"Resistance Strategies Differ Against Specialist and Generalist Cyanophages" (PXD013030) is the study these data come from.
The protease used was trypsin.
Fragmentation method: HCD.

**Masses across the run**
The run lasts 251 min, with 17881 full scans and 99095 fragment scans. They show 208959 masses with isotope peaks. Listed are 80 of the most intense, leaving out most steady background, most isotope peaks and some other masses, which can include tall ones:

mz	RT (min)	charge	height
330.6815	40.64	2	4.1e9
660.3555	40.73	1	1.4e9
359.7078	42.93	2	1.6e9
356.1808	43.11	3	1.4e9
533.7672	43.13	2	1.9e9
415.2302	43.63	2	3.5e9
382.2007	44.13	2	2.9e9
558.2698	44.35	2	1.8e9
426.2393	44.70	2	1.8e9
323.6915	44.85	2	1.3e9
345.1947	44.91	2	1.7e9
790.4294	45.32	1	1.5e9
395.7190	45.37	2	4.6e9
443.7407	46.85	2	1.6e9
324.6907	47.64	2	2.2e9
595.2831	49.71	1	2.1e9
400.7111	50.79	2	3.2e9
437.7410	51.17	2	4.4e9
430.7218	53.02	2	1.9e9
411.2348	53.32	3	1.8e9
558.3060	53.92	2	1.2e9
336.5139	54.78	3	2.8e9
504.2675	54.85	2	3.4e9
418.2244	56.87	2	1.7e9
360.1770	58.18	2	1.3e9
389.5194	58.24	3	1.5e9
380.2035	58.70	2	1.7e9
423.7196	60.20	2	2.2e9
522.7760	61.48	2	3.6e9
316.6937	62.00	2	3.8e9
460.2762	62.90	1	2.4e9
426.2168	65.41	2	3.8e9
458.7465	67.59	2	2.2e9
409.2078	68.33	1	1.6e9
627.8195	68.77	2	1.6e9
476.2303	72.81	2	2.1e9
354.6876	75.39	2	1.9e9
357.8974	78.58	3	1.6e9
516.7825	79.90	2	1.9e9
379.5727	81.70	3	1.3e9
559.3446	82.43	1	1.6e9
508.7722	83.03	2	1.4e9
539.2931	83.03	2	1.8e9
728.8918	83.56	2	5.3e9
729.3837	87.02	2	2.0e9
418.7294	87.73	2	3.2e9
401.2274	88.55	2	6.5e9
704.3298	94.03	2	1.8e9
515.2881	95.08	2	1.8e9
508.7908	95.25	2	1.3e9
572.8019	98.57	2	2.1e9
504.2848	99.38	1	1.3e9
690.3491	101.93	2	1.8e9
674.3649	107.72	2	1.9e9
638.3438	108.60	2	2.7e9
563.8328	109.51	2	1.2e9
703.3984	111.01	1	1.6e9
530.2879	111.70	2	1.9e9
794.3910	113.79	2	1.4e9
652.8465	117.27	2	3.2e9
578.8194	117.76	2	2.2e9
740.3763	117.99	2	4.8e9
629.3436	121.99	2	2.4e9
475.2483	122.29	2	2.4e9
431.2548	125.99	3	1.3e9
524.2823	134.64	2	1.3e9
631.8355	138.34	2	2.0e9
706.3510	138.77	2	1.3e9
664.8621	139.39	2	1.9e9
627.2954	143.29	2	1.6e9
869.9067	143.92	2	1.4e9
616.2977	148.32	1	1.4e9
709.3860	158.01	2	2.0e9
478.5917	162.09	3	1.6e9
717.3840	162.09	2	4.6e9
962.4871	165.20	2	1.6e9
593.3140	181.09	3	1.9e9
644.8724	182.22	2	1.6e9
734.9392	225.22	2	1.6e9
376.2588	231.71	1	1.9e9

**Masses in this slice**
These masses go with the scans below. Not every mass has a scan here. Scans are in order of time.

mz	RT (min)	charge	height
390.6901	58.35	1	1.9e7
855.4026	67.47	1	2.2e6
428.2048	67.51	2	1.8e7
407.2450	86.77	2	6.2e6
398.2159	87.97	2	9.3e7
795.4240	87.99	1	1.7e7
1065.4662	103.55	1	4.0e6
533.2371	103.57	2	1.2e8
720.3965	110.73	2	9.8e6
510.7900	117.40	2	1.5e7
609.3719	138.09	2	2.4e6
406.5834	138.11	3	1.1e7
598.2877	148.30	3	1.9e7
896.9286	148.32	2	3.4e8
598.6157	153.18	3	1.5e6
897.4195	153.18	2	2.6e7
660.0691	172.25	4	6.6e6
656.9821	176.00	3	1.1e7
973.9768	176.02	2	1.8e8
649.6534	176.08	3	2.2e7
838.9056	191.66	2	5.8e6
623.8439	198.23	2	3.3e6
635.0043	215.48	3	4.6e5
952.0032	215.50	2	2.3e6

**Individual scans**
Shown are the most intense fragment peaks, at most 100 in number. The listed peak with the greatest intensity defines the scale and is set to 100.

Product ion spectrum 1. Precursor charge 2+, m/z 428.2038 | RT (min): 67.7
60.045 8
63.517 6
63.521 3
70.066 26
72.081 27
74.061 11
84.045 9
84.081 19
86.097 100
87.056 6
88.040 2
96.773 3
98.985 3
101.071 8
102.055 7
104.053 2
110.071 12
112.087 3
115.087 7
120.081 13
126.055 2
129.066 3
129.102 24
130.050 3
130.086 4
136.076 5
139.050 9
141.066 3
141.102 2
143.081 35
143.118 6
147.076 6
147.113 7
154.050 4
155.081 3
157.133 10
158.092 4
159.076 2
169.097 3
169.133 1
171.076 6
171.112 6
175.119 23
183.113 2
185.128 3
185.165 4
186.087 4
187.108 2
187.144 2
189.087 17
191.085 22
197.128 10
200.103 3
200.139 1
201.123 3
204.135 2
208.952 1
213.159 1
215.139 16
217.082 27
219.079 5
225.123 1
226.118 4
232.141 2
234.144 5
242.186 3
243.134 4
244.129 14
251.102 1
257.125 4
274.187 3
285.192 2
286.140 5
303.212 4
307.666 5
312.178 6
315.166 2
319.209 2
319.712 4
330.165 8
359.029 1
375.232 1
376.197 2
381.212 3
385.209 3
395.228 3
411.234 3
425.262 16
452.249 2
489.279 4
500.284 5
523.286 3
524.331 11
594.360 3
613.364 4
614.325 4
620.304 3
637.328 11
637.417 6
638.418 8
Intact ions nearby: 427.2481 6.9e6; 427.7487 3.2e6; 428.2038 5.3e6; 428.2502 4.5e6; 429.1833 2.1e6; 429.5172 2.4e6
Leading candidate: SMNAAFSK (90%)
Peak annotations: 60.045 is a(1)+; 84.081 is imm(K-NH3); 87.056 is imm(N); 104.053 is imm(M); 120.081 is imm(F); 129.102 is y(1)-H2O+; 130.086 is y(1)-NH3+; 147.113 is y(1)+; 191.085 is a(2)+; 219.079 is b(2)+; 234.144 is y(2)+; 381.212 is y(3)+; 452.249 is y(4)+; 523.286 is y(5)+; 620.304 is y(6)-NH3+; 637.328 is y(6)+

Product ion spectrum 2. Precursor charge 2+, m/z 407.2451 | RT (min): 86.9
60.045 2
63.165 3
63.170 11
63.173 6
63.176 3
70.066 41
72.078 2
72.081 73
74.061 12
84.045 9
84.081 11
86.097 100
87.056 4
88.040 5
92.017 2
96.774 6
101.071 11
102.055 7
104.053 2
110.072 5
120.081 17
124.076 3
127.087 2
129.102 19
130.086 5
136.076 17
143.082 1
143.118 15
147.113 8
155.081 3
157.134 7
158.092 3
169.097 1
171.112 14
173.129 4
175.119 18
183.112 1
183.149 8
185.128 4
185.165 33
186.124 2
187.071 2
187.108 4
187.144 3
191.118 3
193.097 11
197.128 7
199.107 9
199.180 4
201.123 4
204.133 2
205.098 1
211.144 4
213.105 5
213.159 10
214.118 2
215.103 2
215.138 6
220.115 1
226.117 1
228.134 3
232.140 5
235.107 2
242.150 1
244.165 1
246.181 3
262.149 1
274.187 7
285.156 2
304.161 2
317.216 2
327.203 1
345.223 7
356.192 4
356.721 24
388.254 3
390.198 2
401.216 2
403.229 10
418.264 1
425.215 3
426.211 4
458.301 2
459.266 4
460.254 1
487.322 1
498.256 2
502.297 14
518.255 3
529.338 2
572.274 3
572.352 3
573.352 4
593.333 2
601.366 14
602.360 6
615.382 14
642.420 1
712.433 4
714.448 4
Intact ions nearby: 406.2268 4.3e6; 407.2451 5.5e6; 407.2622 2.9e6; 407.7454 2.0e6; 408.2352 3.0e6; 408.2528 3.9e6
Leading candidate: TPLVEVR (99%)
Peak annotations: 70.066 is imm(P); 72.081 is imm(V); 74.061 is a(1)+; 84.045 is imm(E-H2O); 86.097 is imm(L/I); 102.055 is imm(E); 158.092 is y(1)-NH3+; 171.112 is a(2)+; 175.119 is y(1)+; 183.149 is internal PL-CO; 185.165 is internal LV-CO; 199.107 is b(2)+; 211.144 is internal PL; 213.159 is internal LV; 274.187 is y(2)+; 356.721 is y(6)++; 403.229 is y(3)+; 502.297 is y(4)+; 615.382 is y(5)+; 712.433 is y(6)+

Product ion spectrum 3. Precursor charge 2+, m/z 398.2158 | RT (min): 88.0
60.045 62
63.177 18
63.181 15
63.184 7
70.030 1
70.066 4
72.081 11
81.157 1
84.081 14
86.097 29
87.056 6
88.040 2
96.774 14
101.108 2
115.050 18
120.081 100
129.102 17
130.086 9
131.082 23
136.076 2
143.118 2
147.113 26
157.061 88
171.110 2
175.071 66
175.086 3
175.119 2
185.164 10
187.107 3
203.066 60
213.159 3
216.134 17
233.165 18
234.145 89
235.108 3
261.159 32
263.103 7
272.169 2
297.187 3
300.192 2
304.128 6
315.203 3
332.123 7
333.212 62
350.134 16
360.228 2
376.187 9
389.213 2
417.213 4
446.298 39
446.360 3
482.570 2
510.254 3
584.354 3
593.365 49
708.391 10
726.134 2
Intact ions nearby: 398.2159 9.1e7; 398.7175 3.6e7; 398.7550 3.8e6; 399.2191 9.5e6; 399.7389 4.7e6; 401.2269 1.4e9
Leading candidate: SDFLVSK (99%)
Peak annotations: 60.045 is a(1)+; 72.081 is imm(V); 84.081 is imm(K-NH3); 86.097 is imm(L/I); 88.040 is imm(D); 101.108 is imm(K); 120.081 is imm(F); 129.102 is y(1)-H2O+; 130.086 is y(1)-NH3+; 147.113 is y(1)+; 175.071 is a(2)+; 185.164 is internal LV-CO; 187.107 is internal VS; 203.066 is b(2)+; 213.159 is internal LV; 216.134 is y(2)-H2O+; 233.165 is internal FL-CO; 234.145 is y(2)+; 235.108 is internal DF-CO; 261.159 is internal FL; 263.103 is internal DF; 297.187 is y(5)++; 300.192 is internal LVS; 315.203 is y(3)-H2O+; 332.123 is b(3)-H2O+; 333.212 is y(3)+; 350.134 is b(3)+; 360.228 is internal FLV; 376.187 is internal DFL; 389.213 is prec-H2O++; 446.298 is y(4)+; 593.365 is y(5)+; 708.391 is y(6)+

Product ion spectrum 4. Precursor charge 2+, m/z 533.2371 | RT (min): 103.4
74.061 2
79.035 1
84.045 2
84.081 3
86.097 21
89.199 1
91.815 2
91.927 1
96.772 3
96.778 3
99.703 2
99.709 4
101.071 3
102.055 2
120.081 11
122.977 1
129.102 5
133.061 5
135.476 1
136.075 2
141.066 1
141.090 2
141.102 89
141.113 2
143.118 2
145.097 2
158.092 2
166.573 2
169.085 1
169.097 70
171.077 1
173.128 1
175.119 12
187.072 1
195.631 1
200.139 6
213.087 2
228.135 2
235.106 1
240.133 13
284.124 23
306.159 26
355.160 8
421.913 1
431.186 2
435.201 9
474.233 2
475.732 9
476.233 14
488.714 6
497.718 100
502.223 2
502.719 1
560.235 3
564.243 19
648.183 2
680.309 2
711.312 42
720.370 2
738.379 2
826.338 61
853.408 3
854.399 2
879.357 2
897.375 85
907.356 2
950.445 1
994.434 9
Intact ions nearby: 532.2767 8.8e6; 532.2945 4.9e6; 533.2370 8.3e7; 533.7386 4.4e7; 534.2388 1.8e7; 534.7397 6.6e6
Leading candidate: APADFEEMR (99%)
Peak annotations: 84.045 is imm(E-H2O); 102.055 is imm(E); 120.081 is imm(F); 141.102 is a(2)+; 158.092 is y(1)-NH3+; 169.097 is b(2)+; 175.119 is y(1)+; 187.072 is internal AD; 240.133 is b(3)+; 284.124 is internal PAD; 306.159 is y(2)+; 355.160 is b(4)+; 435.201 is y(3)+; 474.233 is a(5)+; 488.714 is y(8)-H2O++; 497.718 is y(8)++; 502.223 is b(5)+; 560.235 is internal PADFE; 564.243 is y(4)+; 711.312 is y(5)+; 826.338 is y(6)+; 879.357 is y(7)-H2O+; 897.375 is y(7)+; 994.434 is y(8)+

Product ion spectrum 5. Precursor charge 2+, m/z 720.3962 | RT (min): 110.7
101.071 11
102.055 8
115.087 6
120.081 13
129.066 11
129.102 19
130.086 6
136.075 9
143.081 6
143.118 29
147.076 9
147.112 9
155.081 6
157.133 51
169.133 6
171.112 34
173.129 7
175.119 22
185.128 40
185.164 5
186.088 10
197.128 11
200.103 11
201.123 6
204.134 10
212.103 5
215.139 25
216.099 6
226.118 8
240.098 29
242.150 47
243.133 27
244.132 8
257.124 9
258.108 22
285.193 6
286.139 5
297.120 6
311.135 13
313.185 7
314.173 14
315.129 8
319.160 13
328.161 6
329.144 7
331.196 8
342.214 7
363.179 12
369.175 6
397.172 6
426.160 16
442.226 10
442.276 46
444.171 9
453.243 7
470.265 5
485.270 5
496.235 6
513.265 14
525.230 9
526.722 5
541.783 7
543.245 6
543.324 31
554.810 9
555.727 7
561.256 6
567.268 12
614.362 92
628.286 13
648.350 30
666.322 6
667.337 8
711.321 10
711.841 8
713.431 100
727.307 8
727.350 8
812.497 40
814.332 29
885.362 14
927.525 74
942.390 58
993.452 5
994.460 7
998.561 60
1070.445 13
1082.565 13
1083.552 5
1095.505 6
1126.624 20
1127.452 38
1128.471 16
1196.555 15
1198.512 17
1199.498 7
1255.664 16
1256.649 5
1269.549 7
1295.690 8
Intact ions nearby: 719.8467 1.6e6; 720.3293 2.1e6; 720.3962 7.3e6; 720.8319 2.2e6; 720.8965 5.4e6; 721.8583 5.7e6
Leading candidate: AIEQADVVATPVAR (99%)
Peak annotations: 101.071 is imm(Q); 102.055 is imm(E); 143.118 is internal VA-CO; 157.133 is a(2)+; 169.133 is internal PV-CO; 171.112 is internal VA; 175.119 is y(1)+; 185.128 is b(2)+; 197.128 is internal PV; 200.103 is internal QA; 215.139 is internal IE-CO; 240.098 is internal EQ-H2O; 243.133 is internal IE; 258.108 is internal EQ; 286.139 is internal ADV; 311.135 is internal EQA-H2O; 314.173 is b(3)+; 315.129 is internal QAD; 329.144 is internal EQA; 442.226 is b(4)+; 442.276 is y(4)+; 444.171 is internal EQAD; 485.270 is a(5)+; 496.235 is b(5)-NH3+; 513.265 is b(5)+; 543.324 is y(5)+; 554.810 is y(11)-H2O++; 614.362 is y(6)+; 713.431 is y(7)+; 812.497 is y(8)+; 927.525 is y(9)+; 998.561 is y(10)+; 1126.624 is y(11)+; 1255.664 is y(12)+

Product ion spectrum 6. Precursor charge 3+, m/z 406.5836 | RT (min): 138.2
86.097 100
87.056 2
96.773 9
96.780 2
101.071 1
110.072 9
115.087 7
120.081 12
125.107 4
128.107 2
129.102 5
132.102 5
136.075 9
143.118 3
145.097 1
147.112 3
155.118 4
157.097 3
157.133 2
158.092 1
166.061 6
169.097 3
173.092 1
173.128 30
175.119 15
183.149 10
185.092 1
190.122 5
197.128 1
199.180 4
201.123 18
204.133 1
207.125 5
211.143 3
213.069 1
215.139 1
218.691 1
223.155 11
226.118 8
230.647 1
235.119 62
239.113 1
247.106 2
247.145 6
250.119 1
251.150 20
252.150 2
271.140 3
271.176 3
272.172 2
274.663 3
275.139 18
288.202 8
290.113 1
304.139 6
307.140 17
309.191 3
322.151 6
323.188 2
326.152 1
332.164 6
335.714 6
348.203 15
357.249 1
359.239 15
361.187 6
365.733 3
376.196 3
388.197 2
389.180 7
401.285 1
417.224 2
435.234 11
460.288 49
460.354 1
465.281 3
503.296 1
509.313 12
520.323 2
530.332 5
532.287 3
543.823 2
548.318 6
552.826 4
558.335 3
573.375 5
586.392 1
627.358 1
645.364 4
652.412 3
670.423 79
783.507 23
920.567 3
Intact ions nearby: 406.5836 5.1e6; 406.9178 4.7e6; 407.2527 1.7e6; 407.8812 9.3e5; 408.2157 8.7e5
Leading candidate: LSPHLPITALR (99%)
Peak annotations: 86.097 is imm(L/I); 110.072 is imm(H); 145.097 is internal TA-CO; 157.097 is internal SP-CO; 158.092 is y(1)-NH3+; 173.092 is internal TA; 173.128 is a(2)+; 175.119 is y(1)+; 183.149 is internal LP-CO; 185.092 is internal SP; 197.128 is internal IT-H2O; 201.123 is b(2)+; 207.125 is internal PH-CO; 211.143 is internal LP; 215.139 is internal IT; 223.155 is internal HL-CO; 230.647 is y(4)++; 235.119 is internal PH; 251.150 is internal HL; 271.176 is y(2)-NH3+; 274.663 is b(5)++; 288.202 is y(2)+; 304.139 is internal SPH-H2O; 322.151 is internal SPH; 323.188 is b(6)++; 335.714 is y(6)++; 348.203 is internal PHL; 359.239 is y(3)+; 417.224 is b(4)-H2O+; 435.234 is b(4)+; 460.288 is y(4)+; 509.313 is y(9)++; 520.323 is a(5)+; 543.823 is y(10)-H2O++; 548.318 is b(5)+; 552.826 is y(10)++; 558.335 is internal PHLPI; 573.375 is y(5)+; 627.358 is b(6)-H2O+; 652.412 is y(6)-H2O+; 670.423 is y(6)+; 783.507 is y(7)+; 920.567 is y(8)+

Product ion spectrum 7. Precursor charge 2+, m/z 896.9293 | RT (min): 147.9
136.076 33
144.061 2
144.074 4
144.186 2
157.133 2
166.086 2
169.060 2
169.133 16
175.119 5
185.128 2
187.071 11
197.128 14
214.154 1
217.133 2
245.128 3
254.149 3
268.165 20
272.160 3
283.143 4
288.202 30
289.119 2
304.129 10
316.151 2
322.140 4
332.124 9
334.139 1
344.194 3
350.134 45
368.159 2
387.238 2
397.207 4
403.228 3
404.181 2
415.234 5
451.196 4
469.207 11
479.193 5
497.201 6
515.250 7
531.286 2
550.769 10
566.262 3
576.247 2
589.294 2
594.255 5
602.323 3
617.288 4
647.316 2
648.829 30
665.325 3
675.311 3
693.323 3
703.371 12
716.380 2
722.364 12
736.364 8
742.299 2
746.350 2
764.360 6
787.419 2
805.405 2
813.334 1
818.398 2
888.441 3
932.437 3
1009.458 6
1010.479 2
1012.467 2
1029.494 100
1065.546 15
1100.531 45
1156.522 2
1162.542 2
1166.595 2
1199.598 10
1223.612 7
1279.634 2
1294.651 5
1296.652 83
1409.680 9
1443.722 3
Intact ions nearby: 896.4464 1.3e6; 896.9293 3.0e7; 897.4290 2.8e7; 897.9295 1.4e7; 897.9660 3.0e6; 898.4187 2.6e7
Leading candidate: EGYFPVAPNDTAQDIR (99%)
Peak annotations: 136.076 is imm(Y); 169.060 is b(2)-H2O+; 169.133 is internal PV-CO; 175.119 is y(1)+; 187.071 is b(2)+; 197.128 is internal PV; 217.133 is internal FP-CO; 245.128 is internal FP; 268.165 is internal PVA; 288.202 is y(2)+; 322.140 is a(3)+; 332.124 is b(3)-H2O+; 344.194 is internal FPV; 350.134 is b(3)+; 368.159 is internal GYF; 403.228 is y(3)+; 415.234 is internal FPVA; 469.207 is a(4)+; 479.193 is b(4)-H2O+; 497.201 is b(4)+; 515.250 is y(9)++; 531.286 is y(4)+; 550.769 is y(10)++; 566.262 is a(5)+; 576.247 is b(5)-H2O+; 594.255 is b(5)+; 602.323 is y(5)+; 648.829 is y(12)++; 665.325 is a(6)+; 675.311 is b(6)-H2O+; 693.323 is b(6)+; 703.371 is y(6)+; 722.364 is y(13)++; 736.364 is a(7)+; 746.350 is b(7)-H2O+; 764.360 is b(7)+; 818.398 is y(7)+; 932.437 is y(8)+; 1012.467 is y(9)-NH3+; 1029.494 is y(9)+; 1100.531 is y(10)+; 1199.598 is y(11)+; 1279.634 is y(12)-NH3+; 1296.652 is y(12)+; 1443.722 is y(13)+

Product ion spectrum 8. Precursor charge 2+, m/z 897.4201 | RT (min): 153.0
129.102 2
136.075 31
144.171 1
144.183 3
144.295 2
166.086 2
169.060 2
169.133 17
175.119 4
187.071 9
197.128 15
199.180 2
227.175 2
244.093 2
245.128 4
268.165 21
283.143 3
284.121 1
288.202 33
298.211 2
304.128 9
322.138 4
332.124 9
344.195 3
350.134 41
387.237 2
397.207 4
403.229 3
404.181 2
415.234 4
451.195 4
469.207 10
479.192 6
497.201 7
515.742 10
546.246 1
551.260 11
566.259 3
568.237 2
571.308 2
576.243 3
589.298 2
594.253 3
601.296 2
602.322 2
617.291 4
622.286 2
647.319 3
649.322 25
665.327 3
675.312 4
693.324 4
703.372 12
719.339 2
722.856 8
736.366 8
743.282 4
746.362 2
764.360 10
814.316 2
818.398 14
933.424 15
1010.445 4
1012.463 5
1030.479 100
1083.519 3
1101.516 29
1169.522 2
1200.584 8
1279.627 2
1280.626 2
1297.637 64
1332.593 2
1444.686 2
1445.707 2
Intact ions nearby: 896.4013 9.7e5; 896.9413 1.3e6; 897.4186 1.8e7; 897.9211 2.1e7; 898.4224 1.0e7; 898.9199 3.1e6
Relative to scan 7, this peptide measures about 0.98 Da heavier. The peaks in common include scan 7's b(6)+, b(7)+, y(1)+, y(2)+, y(3)+, y(5)+, y(6)+ and y(7)+. Shifted by that mass, divided by the ion's charge: scan 7's y(8)+ to 933.424, y(9)+ to 1030.479, y(9)++ to 515.742, y(10)+ to 1101.516, y(10)++ to 551.260.
Leading candidate: EGYFPVAPN(+0.98)DTAQDIR (99%)
Peak annotations: 136.075 is imm(Y); 169.060 is b(2)-H2O+; 169.133 is internal PV-CO; 175.119 is y(1)+; 187.071 is b(2)+; 197.128 is internal PV; 244.093 is internal QD; 245.128 is internal FP; 268.165 is internal PVA; 288.202 is y(2)+; 322.138 is a(3)+; 332.124 is b(3)-H2O+; 344.195 is internal FPV; 350.134 is b(3)+; 403.229 is y(3)+; 415.234 is internal FPVA; 469.207 is a(4)+; 479.192 is b(4)-H2O+; 497.201 is b(4)+; 515.742 is y(9)++; 551.260 is y(10)++; 566.259 is a(5)+; 576.243 is b(5)-H2O+; 594.253 is b(5)+; 602.322 is y(5)+; 649.322 is y(12)++; 665.327 is a(6)+; 675.312 is b(6)-H2O+; 693.324 is b(6)+; 703.372 is y(6)+; 722.856 is y(13)++; 736.366 is a(7)+; 764.360 is b(7)+; 818.398 is y(7)+; 933.424 is y(8)+; 1012.463 is y(9)-H2O+; 1030.479 is y(9)+; 1101.516 is y(10)+; 1200.584 is y(11)+; 1279.627 is y(12)-H2O+; 1280.626 is y(12)-H2O+ M+1; 1297.637 is y(12)+

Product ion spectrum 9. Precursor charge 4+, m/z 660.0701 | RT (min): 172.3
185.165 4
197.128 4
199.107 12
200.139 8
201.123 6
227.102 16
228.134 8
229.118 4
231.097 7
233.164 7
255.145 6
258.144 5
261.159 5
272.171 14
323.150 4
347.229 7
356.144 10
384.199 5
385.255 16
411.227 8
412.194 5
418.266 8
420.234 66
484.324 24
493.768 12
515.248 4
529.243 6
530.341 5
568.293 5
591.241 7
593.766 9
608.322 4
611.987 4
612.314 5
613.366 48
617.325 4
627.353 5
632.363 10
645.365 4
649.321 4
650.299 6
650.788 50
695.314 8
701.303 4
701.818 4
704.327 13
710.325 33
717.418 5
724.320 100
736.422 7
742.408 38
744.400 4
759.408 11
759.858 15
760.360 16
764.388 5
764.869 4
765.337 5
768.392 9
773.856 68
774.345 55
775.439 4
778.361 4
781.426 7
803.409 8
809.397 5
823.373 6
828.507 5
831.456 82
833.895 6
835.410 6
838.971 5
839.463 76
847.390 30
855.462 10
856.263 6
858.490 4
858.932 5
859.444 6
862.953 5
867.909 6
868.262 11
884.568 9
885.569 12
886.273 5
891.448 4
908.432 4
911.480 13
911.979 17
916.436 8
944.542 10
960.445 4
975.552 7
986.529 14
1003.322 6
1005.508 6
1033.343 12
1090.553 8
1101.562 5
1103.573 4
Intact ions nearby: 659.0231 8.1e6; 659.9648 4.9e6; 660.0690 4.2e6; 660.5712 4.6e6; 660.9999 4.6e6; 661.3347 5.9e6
Leading candidate: unknown

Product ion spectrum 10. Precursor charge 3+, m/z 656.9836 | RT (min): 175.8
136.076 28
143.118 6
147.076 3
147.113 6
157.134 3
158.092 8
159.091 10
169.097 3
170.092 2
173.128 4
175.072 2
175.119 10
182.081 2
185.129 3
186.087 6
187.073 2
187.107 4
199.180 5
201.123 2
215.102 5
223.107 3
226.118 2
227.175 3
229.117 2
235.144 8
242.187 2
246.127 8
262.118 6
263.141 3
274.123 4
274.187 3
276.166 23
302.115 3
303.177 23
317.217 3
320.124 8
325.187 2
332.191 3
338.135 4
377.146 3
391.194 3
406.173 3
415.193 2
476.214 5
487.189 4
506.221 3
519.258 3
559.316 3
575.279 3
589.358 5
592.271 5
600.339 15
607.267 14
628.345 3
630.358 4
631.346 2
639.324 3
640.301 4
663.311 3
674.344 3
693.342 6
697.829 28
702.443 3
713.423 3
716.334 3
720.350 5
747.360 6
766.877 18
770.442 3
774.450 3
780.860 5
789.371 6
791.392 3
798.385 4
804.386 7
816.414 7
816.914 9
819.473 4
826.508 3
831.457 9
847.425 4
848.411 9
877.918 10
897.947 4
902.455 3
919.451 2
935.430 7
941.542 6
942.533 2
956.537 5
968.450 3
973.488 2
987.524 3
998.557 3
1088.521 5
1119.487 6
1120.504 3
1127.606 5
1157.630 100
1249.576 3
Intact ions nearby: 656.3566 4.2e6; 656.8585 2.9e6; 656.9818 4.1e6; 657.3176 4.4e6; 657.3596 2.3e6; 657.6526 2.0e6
Leading candidate: VDFNVPLNEAGAITDDTR with a sodium ion in place of a proton (+21.982 Da) (unlocalised) (90%)
Peak annotations: 158.092 is y(1)-NH3+; 175.119 is y(1)+; 187.107 is a(2)+; 215.102 is b(2)+; 276.166 is y(2)+; 325.187 is internal PLN; 377.146 is internal DFN; 391.194 is y(3)+; 476.214 is b(4)+; 506.221 is y(4)+; 575.279 is b(5)+; 607.267 is y(5)+; 640.301 is y(12)-H2O++; 697.829 is y(13)++; 720.350 is y(6)+; 747.360 is y(14)++; 791.392 is y(7)+; 804.386 is y(15)++; 848.411 is y(8)+; 877.918 is y(16)++; 919.451 is y(9)+; 935.430 is y(17)++; 1249.576 is b(12)+

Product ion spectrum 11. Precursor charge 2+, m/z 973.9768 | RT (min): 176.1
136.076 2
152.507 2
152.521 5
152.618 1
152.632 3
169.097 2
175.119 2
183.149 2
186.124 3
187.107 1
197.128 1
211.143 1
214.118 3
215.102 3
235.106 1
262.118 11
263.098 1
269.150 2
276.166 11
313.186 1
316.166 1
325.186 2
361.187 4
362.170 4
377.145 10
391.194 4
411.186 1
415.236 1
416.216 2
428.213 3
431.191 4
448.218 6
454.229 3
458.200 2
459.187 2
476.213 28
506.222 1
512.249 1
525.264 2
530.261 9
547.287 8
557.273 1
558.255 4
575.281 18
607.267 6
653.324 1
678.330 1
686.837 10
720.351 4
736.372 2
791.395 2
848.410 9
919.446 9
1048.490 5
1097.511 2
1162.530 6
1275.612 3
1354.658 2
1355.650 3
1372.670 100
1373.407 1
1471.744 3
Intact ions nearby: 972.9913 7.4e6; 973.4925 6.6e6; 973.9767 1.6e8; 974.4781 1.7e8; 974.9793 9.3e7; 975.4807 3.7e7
Against scan 10, the neutral mass is about 21.99 Da lighter. The peaks in common include scan 10's y(2)+, y(3)+, y(4)+, y(5)+, y(6)+, y(7)+, y(8)+ and y(9)+. Moved by the same mass, divided by the ion's charge: scan 10's y(13)++ to 686.837, y(14)++ to 736.372.
Leading candidate: VDFNVPLNEAGAITDDTR (99%)
Peak annotations: 175.119 is y(1)+; 183.149 is internal PL-CO; 186.124 is internal NV-CO; 187.107 is a(2)+; 197.128 is internal VP; 211.143 is internal PL; 214.118 is internal NV; 215.102 is b(2)+; 262.118 is internal FN; 276.166 is y(2)+; 313.186 is internal AGAI; 325.186 is internal PLN; 361.187 is internal FNV; 362.170 is b(3)+; 377.145 is internal DFN; 391.194 is y(3)+; 428.213 is internal LNEA; 448.218 is a(4)+; 454.229 is internal PLNE; 458.200 is b(4)-H2O+; 459.187 is b(4)-NH3+; 476.213 is b(4)+; 506.222 is y(4)+; 525.264 is internal PLNEA; 547.287 is a(5)+; 557.273 is b(5)-H2O+; 558.255 is b(5)-NH3+; 575.281 is b(5)+; 607.267 is y(5)+; 678.330 is y(13)-NH3++; 686.837 is y(13)++; 720.351 is y(6)+; 736.372 is y(14)++; 791.395 is y(7)+; 848.410 is y(8)+; 919.446 is y(9)+; 1048.490 is y(10)+; 1162.530 is y(11)+; 1275.612 is y(12)+; 1354.658 is y(13)-H2O+; 1355.650 is y(13)-NH3+; 1372.670 is y(13)+; 1471.744 is y(14)+

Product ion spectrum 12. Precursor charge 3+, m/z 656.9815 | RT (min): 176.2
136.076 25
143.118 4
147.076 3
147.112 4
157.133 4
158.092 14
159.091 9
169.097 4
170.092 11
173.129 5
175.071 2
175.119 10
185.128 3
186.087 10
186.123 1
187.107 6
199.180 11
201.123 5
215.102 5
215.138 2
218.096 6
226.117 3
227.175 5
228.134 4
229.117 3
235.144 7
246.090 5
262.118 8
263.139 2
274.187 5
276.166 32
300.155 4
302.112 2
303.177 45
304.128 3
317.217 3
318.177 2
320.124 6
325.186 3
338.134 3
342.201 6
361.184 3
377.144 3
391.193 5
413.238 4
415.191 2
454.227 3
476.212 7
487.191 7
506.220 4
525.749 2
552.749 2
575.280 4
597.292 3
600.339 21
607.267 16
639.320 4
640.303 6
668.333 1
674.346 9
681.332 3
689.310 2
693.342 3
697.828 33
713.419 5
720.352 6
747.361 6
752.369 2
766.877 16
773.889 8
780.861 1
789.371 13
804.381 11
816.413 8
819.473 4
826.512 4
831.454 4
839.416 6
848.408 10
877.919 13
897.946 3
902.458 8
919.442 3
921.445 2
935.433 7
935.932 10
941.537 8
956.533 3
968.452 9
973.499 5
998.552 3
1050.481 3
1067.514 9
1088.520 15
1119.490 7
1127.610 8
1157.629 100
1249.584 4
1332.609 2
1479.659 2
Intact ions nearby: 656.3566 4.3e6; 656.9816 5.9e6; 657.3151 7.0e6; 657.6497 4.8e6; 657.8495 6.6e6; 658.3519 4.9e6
The same precursor as scan 10 and at about the same time. Shared peaks include that scan's y(6)+, y(8)+, y(9)+, y(13)++, y(14)++, y(15)++, y(16)++ and y(17)++.
Leading candidate: VDFNVPLNEAGAITDDTR + a sodium ion in place of a proton (+21.982 Da) (site open) (90%)
Peak annotations: 158.092 is y(1)-NH3+; 175.119 is y(1)+; 187.107 is a(2)+; 215.102 is b(2)+; 276.166 is y(2)+; 325.186 is internal PLN; 361.184 is internal FNV; 377.144 is internal DFN; 391.193 is y(3)+; 476.212 is b(4)+; 506.220 is y(4)+; 575.280 is b(5)+; 607.267 is y(5)+; 640.303 is y(12)-H2O++; 689.310 is y(13)-NH3++; 697.828 is y(13)++; 720.352 is y(6)+; 747.361 is y(14)++; 804.381 is y(15)++; 848.408 is y(8)+; 877.919 is y(16)++; 919.442 is y(9)+; 935.433 is y(17)++; 935.932 is y(17)++ M+1; 1050.481 is b(9)+; 1249.584 is b(12)+

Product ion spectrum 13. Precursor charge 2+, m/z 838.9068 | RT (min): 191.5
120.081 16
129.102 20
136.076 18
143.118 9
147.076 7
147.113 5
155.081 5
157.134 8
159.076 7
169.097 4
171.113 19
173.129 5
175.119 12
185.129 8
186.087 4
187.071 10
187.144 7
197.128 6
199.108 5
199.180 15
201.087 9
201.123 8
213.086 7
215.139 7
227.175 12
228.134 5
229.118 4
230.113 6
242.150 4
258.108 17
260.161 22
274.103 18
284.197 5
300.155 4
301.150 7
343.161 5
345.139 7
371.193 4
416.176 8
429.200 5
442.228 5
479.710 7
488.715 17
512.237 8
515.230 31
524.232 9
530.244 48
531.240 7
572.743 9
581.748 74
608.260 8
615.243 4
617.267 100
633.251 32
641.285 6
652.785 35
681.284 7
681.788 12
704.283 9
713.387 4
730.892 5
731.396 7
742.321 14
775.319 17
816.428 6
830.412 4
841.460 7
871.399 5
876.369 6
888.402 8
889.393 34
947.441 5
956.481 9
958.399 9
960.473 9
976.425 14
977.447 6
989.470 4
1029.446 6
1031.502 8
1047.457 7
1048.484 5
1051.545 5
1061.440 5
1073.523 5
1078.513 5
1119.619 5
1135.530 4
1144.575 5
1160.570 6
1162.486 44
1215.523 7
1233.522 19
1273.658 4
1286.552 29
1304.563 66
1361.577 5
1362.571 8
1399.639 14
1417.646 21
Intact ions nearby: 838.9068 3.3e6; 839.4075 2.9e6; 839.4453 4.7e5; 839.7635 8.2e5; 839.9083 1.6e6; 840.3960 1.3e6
Leading candidate: TPTTEPDFSADAALIGA (95%)
Peak annotations: 120.081 is imm(F); 147.076 is y(2)+; 171.113 is a(2)+; 199.108 is b(2)+; 242.150 is y(3)-H2O+; 258.108 is internal ADA; 260.161 is y(3)+; 274.103 is internal SAD; 284.197 is internal LIG; 300.155 is b(3)+; 345.139 is internal SADA; 371.193 is internal DAAL; 429.200 is internal PTTE; 512.237 is b(5)-H2O+; 530.244 is b(5)+; 633.251 is internal PDFSAD; 742.321 is b(7)+; 889.393 is b(8)+; 976.425 is b(9)+; 1029.446 is b(10)-H2O+; 1047.457 is b(10)+; 1162.486 is b(11)+; 1215.523 is b(12)-H2O+; 1233.522 is b(12)+; 1286.552 is b(13)-H2O+; 1304.563 is b(13)+; 1399.639 is b(14)-H2O+; 1417.646 is b(14)+

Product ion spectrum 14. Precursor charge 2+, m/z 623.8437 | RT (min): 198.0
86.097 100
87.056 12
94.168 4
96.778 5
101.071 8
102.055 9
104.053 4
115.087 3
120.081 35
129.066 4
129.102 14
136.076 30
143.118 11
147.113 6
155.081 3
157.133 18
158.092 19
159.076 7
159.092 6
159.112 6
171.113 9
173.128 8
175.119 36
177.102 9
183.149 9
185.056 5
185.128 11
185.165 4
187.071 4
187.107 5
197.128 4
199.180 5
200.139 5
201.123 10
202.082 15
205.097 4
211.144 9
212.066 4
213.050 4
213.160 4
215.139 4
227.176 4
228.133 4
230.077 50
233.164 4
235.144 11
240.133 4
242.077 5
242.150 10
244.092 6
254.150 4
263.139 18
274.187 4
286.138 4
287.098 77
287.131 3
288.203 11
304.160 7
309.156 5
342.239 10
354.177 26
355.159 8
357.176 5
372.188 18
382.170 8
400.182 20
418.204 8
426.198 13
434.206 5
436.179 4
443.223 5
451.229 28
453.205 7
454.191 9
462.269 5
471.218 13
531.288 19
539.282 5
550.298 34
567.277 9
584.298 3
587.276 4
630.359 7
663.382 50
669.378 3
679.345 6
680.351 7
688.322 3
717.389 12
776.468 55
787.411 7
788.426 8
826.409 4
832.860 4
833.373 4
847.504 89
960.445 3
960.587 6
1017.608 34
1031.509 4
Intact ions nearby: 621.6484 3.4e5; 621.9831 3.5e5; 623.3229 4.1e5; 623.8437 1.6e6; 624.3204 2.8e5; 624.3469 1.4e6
Leading candidate: GDNLALLVFER (99%)
Peak annotations: 86.097 is imm(L/I); 87.056 is imm(N); 102.055 is imm(E); 120.081 is imm(F); 157.133 is internal LA-CO; 158.092 is y(1)-NH3+; 175.119 is y(1)+; 185.128 is internal LA; 185.165 is internal LV-CO; 199.180 is internal LL-CO; 200.139 is internal NL-CO; 202.082 is internal DN-CO; 213.160 is internal LV; 227.176 is internal LL; 228.133 is internal NL; 230.077 is internal DN; 287.098 is b(3)+; 304.160 is y(2)+; 372.188 is a(4)+; 382.170 is b(4)-H2O+; 400.182 is b(4)+; 434.206 is y(3)-NH3+; 443.223 is a(5)+; 451.229 is y(3)+; 453.205 is b(5)-H2O+; 454.191 is b(5)-NH3+; 471.218 is b(5)+; 550.298 is y(4)+; 567.277 is b(6)-NH3+; 584.298 is b(6)+; 663.382 is y(5)+; 776.468 is y(6)+; 847.504 is y(7)+; 960.587 is y(8)+

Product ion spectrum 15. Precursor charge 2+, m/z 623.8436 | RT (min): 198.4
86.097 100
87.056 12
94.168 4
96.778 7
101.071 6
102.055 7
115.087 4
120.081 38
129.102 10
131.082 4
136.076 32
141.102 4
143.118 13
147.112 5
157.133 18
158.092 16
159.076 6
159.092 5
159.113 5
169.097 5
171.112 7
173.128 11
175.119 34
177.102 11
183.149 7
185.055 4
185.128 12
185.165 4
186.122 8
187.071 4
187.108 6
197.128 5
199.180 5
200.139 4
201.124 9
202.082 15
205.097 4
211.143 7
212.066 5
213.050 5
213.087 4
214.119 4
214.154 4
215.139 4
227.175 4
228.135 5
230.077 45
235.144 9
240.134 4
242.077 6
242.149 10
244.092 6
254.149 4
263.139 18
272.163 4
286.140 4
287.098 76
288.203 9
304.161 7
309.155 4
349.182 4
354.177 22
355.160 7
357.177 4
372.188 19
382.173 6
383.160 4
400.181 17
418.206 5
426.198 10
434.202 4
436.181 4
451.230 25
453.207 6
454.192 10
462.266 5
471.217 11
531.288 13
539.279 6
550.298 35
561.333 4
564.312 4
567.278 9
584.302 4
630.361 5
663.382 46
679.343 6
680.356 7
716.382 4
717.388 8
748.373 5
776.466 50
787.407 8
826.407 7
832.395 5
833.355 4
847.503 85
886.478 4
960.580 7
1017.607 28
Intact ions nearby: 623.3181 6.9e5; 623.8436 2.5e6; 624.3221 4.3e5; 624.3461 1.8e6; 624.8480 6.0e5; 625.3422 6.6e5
Same precursor as scan 14 and at about the same time. The peaks in common include scan 14's y(1)+, y(2)+, y(3)+, y(4)+, y(5)+, y(6)+, y(7)+ and y(8)+.
Leading candidate: GDNLALLVFER (99%)
Peak annotations: 86.097 is imm(L/I); 87.056 is imm(N); 102.055 is imm(E); 120.081 is imm(F); 157.133 is internal LA-CO; 158.092 is y(1)-NH3+; 175.119 is y(1)+; 185.128 is internal LA; 199.180 is internal LL-CO; 200.139 is internal NL-CO; 202.082 is internal DN-CO; 227.175 is internal LL; 228.135 is internal NL; 230.077 is internal DN; 287.098 is b(3)+; 304.161 is y(2)+; 372.188 is a(4)+; 382.173 is b(4)-H2O+; 383.160 is b(4)-NH3+; 400.181 is b(4)+; 434.202 is y(3)-NH3+; 451.230 is y(3)+; 453.207 is b(5)-H2O+; 454.192 is b(5)-NH3+; 471.217 is b(5)+; 550.298 is y(4)+; 567.278 is b(6)-NH3+; 584.302 is b(6)+; 663.382 is y(5)+; 680.356 is b(7)-NH3+; 776.466 is y(6)+; 847.503 is y(7)+; 960.580 is y(8)+

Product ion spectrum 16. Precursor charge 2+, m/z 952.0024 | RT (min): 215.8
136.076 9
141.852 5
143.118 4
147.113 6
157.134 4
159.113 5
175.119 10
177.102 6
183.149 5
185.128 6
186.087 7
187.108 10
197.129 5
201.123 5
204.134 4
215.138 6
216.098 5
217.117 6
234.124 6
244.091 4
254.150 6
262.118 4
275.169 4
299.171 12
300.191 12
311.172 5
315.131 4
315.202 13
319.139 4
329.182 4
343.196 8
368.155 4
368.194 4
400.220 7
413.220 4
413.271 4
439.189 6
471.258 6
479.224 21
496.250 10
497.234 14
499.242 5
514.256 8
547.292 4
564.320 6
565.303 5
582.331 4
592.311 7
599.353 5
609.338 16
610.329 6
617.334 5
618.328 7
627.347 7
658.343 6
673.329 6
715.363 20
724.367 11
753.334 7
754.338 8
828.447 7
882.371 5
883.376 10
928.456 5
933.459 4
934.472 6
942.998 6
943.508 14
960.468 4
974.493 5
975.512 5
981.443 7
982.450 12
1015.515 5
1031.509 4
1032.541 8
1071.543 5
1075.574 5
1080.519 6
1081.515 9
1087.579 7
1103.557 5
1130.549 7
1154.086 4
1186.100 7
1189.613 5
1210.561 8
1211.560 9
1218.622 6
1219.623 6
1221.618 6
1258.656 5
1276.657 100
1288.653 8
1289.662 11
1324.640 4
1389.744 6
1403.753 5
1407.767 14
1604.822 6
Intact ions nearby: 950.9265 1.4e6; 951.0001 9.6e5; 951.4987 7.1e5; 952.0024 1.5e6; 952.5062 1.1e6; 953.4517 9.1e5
Leading candidate: QGINTIPFGFIGPDLADK (99%)
Peak annotations: 147.113 is y(1)+; 186.087 is b(2)+; 299.171 is b(3)+; 311.172 is internal INT-H2O; 329.182 is internal INT; 413.220 is b(4)+; 496.250 is b(5)-H2O+; 497.234 is b(5)-NH3+; 514.256 is b(5)+; 599.353 is a(6)+; 609.338 is b(6)-H2O+; 610.329 is b(6)-NH3+; 627.347 is b(6)+; 658.343 is y(6)+; 715.363 is y(7)+; 828.447 is y(8)+; 942.998 is prec-H2O++; 943.508 is prec-H2O++ M+1; 975.512 is y(9)+; 1015.515 is y(10)-NH3+; 1032.541 is y(10)+; 1075.574 is b(10)+; 1258.656 is y(12)-H2O+; 1276.657 is y(12)+; 1389.744 is y(13)+; 1604.822 is y(15)+

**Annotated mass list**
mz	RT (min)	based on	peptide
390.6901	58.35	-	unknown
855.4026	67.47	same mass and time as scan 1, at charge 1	SMNAAFSK
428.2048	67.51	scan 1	SMNAAFSK
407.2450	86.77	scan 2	TPLVEVR
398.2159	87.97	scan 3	SDFLVSK
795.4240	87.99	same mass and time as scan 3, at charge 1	SDFLVSK
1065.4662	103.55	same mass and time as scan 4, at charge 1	APADFEEMR
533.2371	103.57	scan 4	APADFEEMR
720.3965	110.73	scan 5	AIEQADVVATPVAR
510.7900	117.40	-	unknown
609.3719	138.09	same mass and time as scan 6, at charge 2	LSPHLPITALR
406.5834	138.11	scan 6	LSPHLPITALR
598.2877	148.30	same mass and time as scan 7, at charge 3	EGYFPVAPNDTAQDIR
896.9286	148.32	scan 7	EGYFPVAPNDTAQDIR
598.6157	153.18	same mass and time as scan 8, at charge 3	EGYFPVAPN(+0.98)DTAQDIR
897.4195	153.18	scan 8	EGYFPVAPN(+0.98)DTAQDIR
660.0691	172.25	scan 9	unknown
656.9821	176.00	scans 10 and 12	VDFNVPLNEAGAITDDTR + a sodium ion in place of a proton (+21.982 Da) (site open)
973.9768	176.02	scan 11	VDFNVPLNEAGAITDDTR
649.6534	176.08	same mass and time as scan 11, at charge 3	VDFNVPLNEAGAITDDTR
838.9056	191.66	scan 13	TPTTEPDFSADAALIGA
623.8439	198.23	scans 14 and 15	GDNLALLVFER
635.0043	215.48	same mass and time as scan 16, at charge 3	QGINTIPFGFIGPDLADK
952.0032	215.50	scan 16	QGINTIPFGFIGPDLADK